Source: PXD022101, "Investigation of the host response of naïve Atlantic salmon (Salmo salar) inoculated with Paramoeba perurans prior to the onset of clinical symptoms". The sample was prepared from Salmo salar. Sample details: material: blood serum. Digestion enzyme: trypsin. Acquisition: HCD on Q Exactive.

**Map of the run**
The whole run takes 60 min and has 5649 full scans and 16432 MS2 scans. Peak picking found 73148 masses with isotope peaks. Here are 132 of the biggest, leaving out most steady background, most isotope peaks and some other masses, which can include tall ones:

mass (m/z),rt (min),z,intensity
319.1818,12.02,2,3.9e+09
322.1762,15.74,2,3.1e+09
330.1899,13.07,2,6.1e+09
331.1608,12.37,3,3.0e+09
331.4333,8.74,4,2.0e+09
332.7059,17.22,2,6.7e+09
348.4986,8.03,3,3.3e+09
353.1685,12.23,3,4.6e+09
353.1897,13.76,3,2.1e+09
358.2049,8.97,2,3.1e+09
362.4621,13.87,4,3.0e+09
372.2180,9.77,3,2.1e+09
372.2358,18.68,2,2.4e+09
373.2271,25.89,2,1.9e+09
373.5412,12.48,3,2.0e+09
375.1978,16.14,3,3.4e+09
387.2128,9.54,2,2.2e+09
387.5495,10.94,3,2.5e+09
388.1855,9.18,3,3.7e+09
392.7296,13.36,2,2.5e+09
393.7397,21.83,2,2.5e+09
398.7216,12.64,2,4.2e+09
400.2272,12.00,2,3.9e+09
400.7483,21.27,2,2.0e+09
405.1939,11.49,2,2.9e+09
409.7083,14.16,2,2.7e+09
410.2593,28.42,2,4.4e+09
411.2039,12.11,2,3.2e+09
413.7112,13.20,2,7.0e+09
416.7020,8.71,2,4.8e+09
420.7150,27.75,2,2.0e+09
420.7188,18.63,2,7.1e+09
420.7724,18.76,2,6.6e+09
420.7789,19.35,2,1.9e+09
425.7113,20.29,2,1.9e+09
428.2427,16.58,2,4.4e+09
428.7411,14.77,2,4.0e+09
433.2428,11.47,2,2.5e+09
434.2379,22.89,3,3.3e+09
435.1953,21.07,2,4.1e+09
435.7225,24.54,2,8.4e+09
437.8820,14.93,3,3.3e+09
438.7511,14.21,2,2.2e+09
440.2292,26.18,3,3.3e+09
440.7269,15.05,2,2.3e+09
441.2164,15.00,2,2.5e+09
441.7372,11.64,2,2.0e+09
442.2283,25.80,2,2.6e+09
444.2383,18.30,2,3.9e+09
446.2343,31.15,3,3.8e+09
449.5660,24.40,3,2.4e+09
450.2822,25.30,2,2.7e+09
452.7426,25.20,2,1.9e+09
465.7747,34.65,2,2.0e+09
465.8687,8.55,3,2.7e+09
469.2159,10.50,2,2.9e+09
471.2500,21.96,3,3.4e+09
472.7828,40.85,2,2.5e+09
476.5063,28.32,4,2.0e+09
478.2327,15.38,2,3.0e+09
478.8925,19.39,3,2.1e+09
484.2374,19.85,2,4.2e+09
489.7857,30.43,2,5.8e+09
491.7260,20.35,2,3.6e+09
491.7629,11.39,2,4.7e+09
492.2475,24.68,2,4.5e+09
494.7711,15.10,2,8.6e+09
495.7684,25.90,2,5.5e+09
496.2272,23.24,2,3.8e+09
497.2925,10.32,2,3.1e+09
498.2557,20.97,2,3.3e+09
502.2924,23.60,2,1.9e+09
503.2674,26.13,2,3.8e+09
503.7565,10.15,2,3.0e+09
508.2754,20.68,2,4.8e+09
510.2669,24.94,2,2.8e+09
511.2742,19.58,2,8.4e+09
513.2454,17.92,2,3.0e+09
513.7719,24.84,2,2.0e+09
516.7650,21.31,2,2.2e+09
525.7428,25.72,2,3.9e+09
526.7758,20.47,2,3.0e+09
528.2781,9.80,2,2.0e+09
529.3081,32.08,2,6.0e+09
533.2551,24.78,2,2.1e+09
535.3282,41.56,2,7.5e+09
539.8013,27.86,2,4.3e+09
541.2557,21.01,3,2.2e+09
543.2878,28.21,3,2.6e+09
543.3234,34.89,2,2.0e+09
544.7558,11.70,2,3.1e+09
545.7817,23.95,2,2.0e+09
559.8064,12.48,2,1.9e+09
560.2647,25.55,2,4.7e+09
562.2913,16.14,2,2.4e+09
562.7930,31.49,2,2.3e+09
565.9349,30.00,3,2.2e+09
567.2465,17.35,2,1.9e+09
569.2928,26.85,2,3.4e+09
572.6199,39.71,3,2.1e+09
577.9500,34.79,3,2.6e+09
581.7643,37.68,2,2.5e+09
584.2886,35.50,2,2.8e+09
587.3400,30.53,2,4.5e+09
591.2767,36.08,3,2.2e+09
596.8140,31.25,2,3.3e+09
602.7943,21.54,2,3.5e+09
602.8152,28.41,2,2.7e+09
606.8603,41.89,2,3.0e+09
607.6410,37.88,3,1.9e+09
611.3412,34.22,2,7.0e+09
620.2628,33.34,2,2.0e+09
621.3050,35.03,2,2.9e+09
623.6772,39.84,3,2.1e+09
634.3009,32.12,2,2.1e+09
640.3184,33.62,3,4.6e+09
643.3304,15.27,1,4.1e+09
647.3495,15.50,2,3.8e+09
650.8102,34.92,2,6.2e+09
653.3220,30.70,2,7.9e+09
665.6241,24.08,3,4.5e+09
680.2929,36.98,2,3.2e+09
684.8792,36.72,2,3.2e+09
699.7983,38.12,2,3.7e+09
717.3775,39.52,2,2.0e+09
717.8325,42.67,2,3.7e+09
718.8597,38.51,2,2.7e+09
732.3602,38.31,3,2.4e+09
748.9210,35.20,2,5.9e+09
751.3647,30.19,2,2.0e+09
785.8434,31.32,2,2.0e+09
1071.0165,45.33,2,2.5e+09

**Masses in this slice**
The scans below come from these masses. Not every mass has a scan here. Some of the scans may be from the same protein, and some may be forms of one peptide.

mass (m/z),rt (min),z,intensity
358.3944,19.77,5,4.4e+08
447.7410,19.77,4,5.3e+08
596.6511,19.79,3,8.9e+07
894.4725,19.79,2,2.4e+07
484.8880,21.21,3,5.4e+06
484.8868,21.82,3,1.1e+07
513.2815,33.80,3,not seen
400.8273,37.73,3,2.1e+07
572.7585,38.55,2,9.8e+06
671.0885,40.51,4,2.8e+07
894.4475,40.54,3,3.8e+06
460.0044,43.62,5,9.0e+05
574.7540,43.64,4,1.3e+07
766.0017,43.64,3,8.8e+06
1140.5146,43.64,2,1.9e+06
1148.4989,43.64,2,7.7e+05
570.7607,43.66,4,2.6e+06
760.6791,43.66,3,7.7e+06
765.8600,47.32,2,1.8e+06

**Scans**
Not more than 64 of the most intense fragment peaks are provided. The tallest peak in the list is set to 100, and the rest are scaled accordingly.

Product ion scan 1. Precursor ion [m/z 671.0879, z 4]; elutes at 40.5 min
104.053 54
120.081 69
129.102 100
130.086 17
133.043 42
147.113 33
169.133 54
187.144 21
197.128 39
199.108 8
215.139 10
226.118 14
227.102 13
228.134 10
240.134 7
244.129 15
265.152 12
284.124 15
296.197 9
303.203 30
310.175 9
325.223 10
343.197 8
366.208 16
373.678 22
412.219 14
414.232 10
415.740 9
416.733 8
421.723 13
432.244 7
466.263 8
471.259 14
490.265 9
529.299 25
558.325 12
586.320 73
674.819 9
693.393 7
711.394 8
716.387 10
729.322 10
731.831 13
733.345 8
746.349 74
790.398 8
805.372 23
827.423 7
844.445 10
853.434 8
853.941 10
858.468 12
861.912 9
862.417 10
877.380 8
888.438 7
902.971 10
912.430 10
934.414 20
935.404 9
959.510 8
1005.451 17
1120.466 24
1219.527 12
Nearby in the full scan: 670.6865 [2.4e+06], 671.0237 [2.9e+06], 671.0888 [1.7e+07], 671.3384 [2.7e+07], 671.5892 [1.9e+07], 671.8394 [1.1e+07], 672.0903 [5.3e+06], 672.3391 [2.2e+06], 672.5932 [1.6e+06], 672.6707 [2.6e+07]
Candidates:
1) VPVKEGTFTLFDKVDAGMC(cam)GPEGVK	99%
Interpreted peaks: y1 147.113, y3 303.203, y4 432.244, y5 529.299, y5(2+) 265.152, y6 586.320, y7 746.349, y7(2+) 373.678, y8 877.380, y9 934.414, y10 1005.451, y11 1120.466, y12 1219.527, y14(2+) 731.831, y15(2+) 805.372, y16(2+) 861.912, y17(2+) 912.430, b2 197.128, b3 296.197, b7 711.394, b8 858.468, b9 959.510, b17(2+) 902.971, y1-H2O 129.102, y1-NH3 130.086, y4-H2O 414.232, y7-NH3 729.322, b7-H2O 693.393, b9-H2O(2+) 471.259, a2 169.133, internal-TL-CO 187.144, internal-PE-CO 199.108, internal-TL 215.139, internal-PE 227.102, internal-DK 244.129, internal-GPE 284.124, internal-PVK 325.223, internal-DKV 343.197, internal-FDKV 490.265, immonium M 104.053, immonium F 120.081, immonium C(cam) 133.043, y16(2+) isotope 862.417

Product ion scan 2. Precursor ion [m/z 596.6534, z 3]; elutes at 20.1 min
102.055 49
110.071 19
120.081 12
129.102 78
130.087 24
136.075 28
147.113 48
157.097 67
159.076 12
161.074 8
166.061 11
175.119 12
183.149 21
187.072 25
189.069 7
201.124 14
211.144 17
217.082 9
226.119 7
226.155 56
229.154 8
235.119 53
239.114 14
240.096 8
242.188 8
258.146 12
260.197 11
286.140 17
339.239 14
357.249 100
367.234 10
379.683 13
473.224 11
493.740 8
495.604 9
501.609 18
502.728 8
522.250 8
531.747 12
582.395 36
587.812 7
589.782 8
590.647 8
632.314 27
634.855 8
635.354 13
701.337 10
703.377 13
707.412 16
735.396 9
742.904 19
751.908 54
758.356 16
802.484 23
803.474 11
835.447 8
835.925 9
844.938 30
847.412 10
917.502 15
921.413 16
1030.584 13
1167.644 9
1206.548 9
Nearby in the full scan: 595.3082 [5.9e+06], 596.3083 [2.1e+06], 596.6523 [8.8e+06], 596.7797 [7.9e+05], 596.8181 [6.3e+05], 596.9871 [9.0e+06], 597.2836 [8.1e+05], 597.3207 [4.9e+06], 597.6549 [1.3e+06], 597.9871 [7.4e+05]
Candidates:
1) VGEPHTHLDGYPKPLK	99%
Interpreted peaks: y1 147.113, y2 260.197, y3 357.249, y5 582.395, y7 802.484, y8 917.502, y9 1030.584, y10 1167.644, y11(2+) 634.855, y12(2+) 703.377, y13(2+) 751.908, y13(3+) 501.609, y15(2+) 844.938, b2 157.097, b3 286.140, b7 758.356, b7(2+) 379.683, b9(2+) 493.740, b10(2+) 522.250, b11 1206.548, y1-NH3 130.087, y2-H2O 242.188, y3-H2O 339.239, y13-H2O(2+) 742.904, y15-H2O(2+) 835.925, a2 129.102, a3 258.146, precursor-H2O(3+) 590.647, internal-GE-CO 159.076, internal-PL-CO 183.149, internal-GE 187.072, internal-PL 211.144, internal-PK 226.155, internal-PH 235.119, internal-HT 239.114, internal-PHTH 473.224, internal-PHTHLD 701.337, immonium E 102.055, immonium H 110.071, immonium Y 136.075

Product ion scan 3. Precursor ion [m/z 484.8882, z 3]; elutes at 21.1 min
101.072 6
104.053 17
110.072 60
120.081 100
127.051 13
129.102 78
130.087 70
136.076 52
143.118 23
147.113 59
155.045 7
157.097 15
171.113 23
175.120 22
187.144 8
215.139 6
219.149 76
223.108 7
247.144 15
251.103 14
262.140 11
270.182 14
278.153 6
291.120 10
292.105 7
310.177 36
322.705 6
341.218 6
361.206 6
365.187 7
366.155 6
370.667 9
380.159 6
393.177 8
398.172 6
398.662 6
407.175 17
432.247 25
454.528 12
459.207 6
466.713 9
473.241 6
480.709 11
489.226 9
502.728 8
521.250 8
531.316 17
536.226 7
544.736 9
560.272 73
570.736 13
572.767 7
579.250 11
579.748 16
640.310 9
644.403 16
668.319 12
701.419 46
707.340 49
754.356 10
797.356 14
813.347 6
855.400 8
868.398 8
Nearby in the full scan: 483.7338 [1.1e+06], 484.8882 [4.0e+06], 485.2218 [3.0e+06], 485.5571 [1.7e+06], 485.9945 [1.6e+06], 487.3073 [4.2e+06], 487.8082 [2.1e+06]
Candidates:
1) GNHYFH(cam)FQSMK	65%
Interpreted peaks: y1 147.113, y2 278.153, y3 365.187, y5 640.310, y8(2+) 572.767, b6 813.347, b6(2+) 407.175, b7(2+) 480.709, b8(2+) 544.736, y1-H2O 129.102, y1-NH3 130.087, b2-NH3 155.045, b3-H2O 291.120, b3-NH3 292.105, b6-H2O(2+) 398.172, b6-NH3(2+) 398.662, b8-NH3(2+) 536.226, b9-H2O(2+) 579.250, b9-NH3(2+) 579.748, internal-FH(cam)F 489.226, immonium Q 101.072, immonium M 104.053, immonium H 110.072, immonium F 120.081, immonium Y 136.076

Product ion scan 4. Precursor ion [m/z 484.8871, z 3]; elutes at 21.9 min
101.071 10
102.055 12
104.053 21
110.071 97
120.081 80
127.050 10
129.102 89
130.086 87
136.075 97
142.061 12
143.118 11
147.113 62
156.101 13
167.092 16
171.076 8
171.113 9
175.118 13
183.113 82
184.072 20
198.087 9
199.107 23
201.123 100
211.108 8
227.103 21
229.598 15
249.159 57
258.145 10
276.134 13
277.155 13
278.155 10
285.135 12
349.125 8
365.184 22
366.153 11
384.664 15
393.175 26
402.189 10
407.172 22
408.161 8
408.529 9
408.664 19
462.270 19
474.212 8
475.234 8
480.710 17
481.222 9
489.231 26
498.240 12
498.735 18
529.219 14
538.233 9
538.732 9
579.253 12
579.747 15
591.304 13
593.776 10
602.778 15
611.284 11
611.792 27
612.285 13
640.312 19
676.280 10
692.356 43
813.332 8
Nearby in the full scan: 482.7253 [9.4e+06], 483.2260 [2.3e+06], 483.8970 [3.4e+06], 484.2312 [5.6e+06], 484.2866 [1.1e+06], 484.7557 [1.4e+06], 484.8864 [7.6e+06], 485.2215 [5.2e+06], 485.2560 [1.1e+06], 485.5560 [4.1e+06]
Candidates:
1) GNH(cam)YFHFQSMK	60%
2) (cam)-GNHYFHFQSMK	15%
The fragments leave the site open.
Interpreted peaks under the best match: y1 147.113, y2 278.155, y3 365.184, y5 640.312, b3 366.153, b4 529.219, b5 676.280, b6 813.332, b6(2+) 407.172, b7(2+) 480.710, y1-H2O 129.102, y1-NH3 130.086, y4-H2O 475.234, b3-NH3 349.125, b9-H2O(2+) 579.253, b9-NH3(2+) 579.747, internal-FQ 276.134, internal-FH 285.135, immonium Q 101.071, immonium M 104.053, immonium H 110.071, immonium F 120.081, immonium Y 136.075

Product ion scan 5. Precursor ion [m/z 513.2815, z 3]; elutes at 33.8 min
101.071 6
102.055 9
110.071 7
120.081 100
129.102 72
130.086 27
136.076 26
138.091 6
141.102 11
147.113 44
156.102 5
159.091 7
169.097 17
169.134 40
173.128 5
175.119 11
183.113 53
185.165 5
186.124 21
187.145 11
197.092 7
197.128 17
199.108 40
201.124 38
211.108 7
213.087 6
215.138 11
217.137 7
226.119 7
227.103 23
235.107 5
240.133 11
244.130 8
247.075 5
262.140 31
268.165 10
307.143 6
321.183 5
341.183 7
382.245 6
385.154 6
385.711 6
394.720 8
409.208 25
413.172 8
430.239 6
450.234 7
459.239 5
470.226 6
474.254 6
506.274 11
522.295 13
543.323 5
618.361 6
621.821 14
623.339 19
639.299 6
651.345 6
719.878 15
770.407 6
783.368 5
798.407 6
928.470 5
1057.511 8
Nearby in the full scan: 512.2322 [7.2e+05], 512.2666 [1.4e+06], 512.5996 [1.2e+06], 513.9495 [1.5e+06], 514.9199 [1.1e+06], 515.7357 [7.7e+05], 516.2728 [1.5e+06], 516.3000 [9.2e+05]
Candidates:
1) VPVK(cam)EGTFTLFDK	85%
Interpreted peaks: y1 147.113, y2 262.140, y3 409.208, y4 522.295, y5 623.339, y6 770.407, y6(2+) 385.711, y8 928.470, y9 1057.511, y10(2+) 621.821, y12(2+) 719.878, b2 197.128, y1-H2O 129.102, y1-NH3 130.086, y2-H2O 244.130, a2 169.134, internal-PVK(cam) 382.245, immonium E 102.055, immonium F 120.081

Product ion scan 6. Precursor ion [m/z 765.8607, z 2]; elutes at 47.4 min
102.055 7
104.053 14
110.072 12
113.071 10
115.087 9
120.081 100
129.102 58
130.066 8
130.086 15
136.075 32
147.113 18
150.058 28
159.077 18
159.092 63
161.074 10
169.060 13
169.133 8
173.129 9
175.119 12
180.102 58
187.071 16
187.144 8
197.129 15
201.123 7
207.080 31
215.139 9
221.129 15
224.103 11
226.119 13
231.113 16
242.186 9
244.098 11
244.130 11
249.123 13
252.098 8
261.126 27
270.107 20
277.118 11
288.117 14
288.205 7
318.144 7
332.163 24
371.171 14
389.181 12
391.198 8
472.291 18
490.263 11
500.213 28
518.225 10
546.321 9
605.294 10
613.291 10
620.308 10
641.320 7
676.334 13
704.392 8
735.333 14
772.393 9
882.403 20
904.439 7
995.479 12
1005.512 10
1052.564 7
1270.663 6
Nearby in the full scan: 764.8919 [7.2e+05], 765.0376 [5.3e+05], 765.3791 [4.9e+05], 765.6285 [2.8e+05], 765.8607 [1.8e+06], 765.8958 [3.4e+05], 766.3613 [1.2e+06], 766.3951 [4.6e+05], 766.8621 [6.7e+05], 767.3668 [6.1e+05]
Candidates:
1) EGTFTLFDKVDAGM	99%
Interpreted peaks: y1 150.058, y2 207.080, y6 620.308, y7 735.333, y8 882.403, y9 995.479, b2 187.071, b3 288.117, y11-H2O(2+) 613.291, b2-H2O 169.060, b3-H2O 270.107, b5-H2O 518.225, a1 102.055, a2 159.077, internal-FDK 391.198, internal-FDKV 490.263, immonium M 104.053, immonium F 120.081

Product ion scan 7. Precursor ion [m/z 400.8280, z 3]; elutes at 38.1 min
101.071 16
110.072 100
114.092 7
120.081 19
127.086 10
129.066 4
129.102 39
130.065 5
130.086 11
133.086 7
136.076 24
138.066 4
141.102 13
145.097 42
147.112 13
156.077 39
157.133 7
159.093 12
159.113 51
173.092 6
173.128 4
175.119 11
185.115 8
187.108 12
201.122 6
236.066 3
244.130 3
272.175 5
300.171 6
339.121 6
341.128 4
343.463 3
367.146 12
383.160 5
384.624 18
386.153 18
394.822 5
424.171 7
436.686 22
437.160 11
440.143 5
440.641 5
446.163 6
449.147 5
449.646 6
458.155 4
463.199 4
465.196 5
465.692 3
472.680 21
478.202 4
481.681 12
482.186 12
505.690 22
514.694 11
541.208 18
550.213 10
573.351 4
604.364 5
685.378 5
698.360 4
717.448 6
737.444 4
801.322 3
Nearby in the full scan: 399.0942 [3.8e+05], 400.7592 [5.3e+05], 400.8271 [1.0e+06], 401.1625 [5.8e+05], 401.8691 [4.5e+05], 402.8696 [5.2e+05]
Candidates: unknown

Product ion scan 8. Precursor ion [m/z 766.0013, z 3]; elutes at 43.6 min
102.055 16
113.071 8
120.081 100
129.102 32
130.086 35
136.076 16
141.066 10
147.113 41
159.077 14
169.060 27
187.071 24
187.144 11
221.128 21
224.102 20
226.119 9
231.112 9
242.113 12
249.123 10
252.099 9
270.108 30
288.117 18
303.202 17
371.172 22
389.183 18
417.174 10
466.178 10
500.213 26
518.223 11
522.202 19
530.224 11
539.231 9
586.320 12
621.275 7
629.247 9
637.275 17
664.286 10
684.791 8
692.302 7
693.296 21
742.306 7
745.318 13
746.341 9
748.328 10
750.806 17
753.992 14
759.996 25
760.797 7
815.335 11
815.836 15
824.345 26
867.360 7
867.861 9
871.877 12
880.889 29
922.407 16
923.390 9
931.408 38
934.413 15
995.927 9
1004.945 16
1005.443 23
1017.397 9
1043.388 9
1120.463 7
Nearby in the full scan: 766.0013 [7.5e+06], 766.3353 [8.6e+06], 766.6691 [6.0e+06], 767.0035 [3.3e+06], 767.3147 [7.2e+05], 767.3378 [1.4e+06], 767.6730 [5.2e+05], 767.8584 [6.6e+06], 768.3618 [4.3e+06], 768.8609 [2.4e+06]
Relative to scan 1, this peptide measures about 385.34 Da lighter. The peaks in common include scan 1's y1, y3, y6, y7, y9 and y10.
Candidates:
1) EGTFTLFDKVDAGMC(cam)GPEGVK + a calcium ion in place of two protons (+37.947 Da) (site open)	90%
Interpreted peaks: y1 147.113, y3 303.202, y6 586.320, y7 746.341, y9 934.413, y10 1005.443, y12(2+) 629.247, y13(2+) 693.296, y14(2+) 750.806, y15(2+) 824.345, y16(2+) 880.889, y17(2+) 931.408, y18(2+) 1004.945, b2 187.071, b3 288.117, y1-H2O 129.102, y1-NH3 130.086, y13-NH3(2+) 684.791, y14-NH3(2+) 742.306, y15-H2O(2+) 815.335, y15-NH3(2+) 815.836, y16-H2O(2+) 871.877, y17-H2O(2+) 922.407, y18-H2O(2+) 995.927, b2-H2O 169.060, b3-H2O 270.108, b4-H2O 417.174, b5-H2O 518.223, b11-H2O(2+) 637.275, b19-NH3(2+) 1017.397, a1 102.055, a2 159.077, precursor-H2O(3+) 759.996, internal-TF-CO 221.128, internal-TF-H2O 231.112, internal-TF 249.123, immonium F 120.081

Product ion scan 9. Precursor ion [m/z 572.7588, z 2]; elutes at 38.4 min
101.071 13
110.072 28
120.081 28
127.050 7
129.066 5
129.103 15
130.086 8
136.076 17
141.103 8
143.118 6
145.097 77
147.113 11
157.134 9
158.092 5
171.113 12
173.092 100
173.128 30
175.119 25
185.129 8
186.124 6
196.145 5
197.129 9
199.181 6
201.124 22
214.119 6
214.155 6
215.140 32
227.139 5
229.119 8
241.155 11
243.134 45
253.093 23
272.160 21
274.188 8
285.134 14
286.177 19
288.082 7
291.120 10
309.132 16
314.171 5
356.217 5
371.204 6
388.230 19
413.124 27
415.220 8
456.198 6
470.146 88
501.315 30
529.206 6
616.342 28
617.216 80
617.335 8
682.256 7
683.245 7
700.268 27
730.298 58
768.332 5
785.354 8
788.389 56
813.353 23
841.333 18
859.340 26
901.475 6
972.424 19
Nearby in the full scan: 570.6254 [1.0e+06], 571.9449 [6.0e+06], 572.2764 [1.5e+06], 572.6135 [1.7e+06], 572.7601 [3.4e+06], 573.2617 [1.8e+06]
Candidates:
1) TALELFGC(cam)D(-h2o)H	90%
Interpreted peaks: y2 253.093, y3 413.124, y4 470.146, y5 617.216, y6 730.298, y7 859.340, y8 972.424, b2 173.092, b3 286.177, b4 415.220, y7-H2O 841.333, a2 145.097, internal-AL-CO 157.134, internal-AL 185.129, internal-LE-CO 215.140, internal-LE 243.134, internal-ALE 314.171, internal-LEL 356.217, immonium H 110.072, immonium F 120.081

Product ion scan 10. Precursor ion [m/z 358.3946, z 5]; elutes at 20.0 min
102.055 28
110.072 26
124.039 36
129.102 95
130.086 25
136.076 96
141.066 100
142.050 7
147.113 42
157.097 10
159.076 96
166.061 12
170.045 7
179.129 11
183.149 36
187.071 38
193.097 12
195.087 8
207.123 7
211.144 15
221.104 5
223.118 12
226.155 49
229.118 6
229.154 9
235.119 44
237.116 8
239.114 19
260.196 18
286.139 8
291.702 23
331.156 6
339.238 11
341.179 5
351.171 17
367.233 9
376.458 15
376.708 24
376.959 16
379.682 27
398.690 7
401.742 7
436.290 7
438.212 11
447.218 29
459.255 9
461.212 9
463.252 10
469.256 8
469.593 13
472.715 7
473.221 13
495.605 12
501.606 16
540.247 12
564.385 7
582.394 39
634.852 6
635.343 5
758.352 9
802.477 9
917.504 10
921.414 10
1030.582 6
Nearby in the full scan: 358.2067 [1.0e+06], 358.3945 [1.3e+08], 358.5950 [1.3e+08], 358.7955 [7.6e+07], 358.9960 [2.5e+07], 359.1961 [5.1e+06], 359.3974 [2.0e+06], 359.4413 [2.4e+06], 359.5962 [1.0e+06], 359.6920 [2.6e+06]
Same neutral mass as scan 2, in a different charge state and at about the same time. Shared peaks include scan 2's y1, y2, y5, y7, y8, y9, y11(2+) and y13(3+).
Candidates:
1) VGEPHTHLDGYPKPLK	99%
Interpreted peaks: y1 147.113, y2 260.196, y3(2+) 179.129, y5 582.394, y5(2+) 291.702, y7 802.477, y7(2+) 401.742, y8 917.504, y8(2+) 459.255, y9 1030.582, y11(2+) 634.852, y12(3+) 469.256, y13(3+) 501.606, b2 157.097, b3 286.139, b7 758.352, b7(2+) 379.682, y1-NH3 130.086, y3-H2O 339.238, a2 129.102, internal-PKPL 436.290, internal-PHTH 473.221, immonium E 102.055, immonium H 110.072, immonium Y 136.076, y12(3+) isotope 469.593

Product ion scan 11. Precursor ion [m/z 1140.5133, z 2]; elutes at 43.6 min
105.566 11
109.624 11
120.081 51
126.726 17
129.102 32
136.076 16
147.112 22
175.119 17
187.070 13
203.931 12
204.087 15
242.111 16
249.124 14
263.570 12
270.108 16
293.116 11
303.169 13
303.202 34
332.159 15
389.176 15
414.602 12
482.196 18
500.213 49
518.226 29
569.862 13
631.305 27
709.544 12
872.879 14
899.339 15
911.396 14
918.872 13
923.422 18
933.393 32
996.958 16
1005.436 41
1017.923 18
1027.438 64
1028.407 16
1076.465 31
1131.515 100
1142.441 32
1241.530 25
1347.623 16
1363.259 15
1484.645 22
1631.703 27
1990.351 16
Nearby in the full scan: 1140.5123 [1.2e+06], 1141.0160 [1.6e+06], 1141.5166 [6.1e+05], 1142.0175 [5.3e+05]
Compared with scan 8, this peptide measures about 15.97 Da lighter. Shared peaks include that scan's b2, y1 and y3. Moved by the same mass, divided by the ion's charge: scan 8's y17(2+) to 923.422, y18(2+) to 996.958.
Candidates:
1) EGTFTLFDKVDAGMC(cam)GPEGVK with a sodium ion in place of a proton (+21.982 Da); the site is not settled	90%
Interpreted peaks: y1 147.112, y3 303.202, y10 1027.438, y11 1142.441, y12 1241.530, y14 1484.645, y15 1631.703, y17(2+) 923.422, y18(2+) 996.958, b2 187.070, b19(2+) 1017.923, y1-H2O 129.102, b3-H2O 270.108, b5-H2O 518.226, b6-H2O 631.305, precursor-H2O(2+) 1131.515, internal-TF 249.124, immonium F 120.081

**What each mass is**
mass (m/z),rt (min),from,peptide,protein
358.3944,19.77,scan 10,VGEPHTHLDGYPKPLK,hpxa
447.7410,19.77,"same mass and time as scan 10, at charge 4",VGEPHTHLDGYPKPLK,hpxa
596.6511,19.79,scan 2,VGEPHTHLDGYPKPLK,hpxa
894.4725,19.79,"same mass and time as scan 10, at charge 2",VGEPHTHLDGYPKPLK,hpxa
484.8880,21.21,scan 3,GNHYFH(cam)FQSMK (uncertain),"hpxa, if the peptide is right"
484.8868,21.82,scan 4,GNH(cam)YFHFQSMK (uncertain),"hpxa, if the peptide is right"
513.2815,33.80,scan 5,VPVK(cam)EGTFTLFDK,hpxa
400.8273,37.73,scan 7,not assigned,-
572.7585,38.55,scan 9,TALELFGC(cam)D(-h2o)H,hpxa
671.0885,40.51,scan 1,VPVKEGTFTLFDKVDAGMC(cam)GPEGVK,hpxa
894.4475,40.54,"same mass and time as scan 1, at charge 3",VPVKEGTFTLFDKVDAGMC(cam)GPEGVK,hpxa
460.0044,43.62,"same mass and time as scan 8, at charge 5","EGTFTLFDKVDAGMC(cam)GPEGVK, carrying a calcium ion in place of two protons (+37.947 Da) at an undetermined site",hpxa
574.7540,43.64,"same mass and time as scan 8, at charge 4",EGTFTLFDKVDAGMC(cam)GPEGVK with a calcium ion in place of two protons (+37.947 Da) (unlocalised),hpxa
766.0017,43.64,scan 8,"EGTFTLFDKVDAGMC(cam)GPEGVK plus a calcium ion in place of two protons (+37.947 Da), site not determined",hpxa
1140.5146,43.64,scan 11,EGTFTLFDKVDAGMC(cam)GPEGVK with a sodium ion in place of a proton (+21.982 Da) (unlocalised),hpxa
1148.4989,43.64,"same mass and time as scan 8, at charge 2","EGTFTLFDKVDAGMC(cam)GPEGVK plus a calcium ion in place of two protons (+37.947 Da), site not determined",hpxa
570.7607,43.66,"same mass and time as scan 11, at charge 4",EGTFTLFDKVDAGMC(cam)GPEGVK with a sodium ion in place of a proton (+21.982 Da); the site is not settled,hpxa
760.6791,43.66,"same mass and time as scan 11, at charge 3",EGTFTLFDKVDAGMC(cam)GPEGVK with a sodium ion in place of a proton (+21.982 Da); the site is not settled,hpxa
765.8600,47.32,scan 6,EGTFTLFDKVDAGM,hpxa

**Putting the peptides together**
- Scans 1, 2, 5, 6, 8, 9, 10 and 11: 6 peptides of Hemopexin (hpxa, A0A1S3PQV6). These scans cover residues 332-347, 387-411 and 439-448 of its 448 residues. Scans 3 and 4 may belong here too.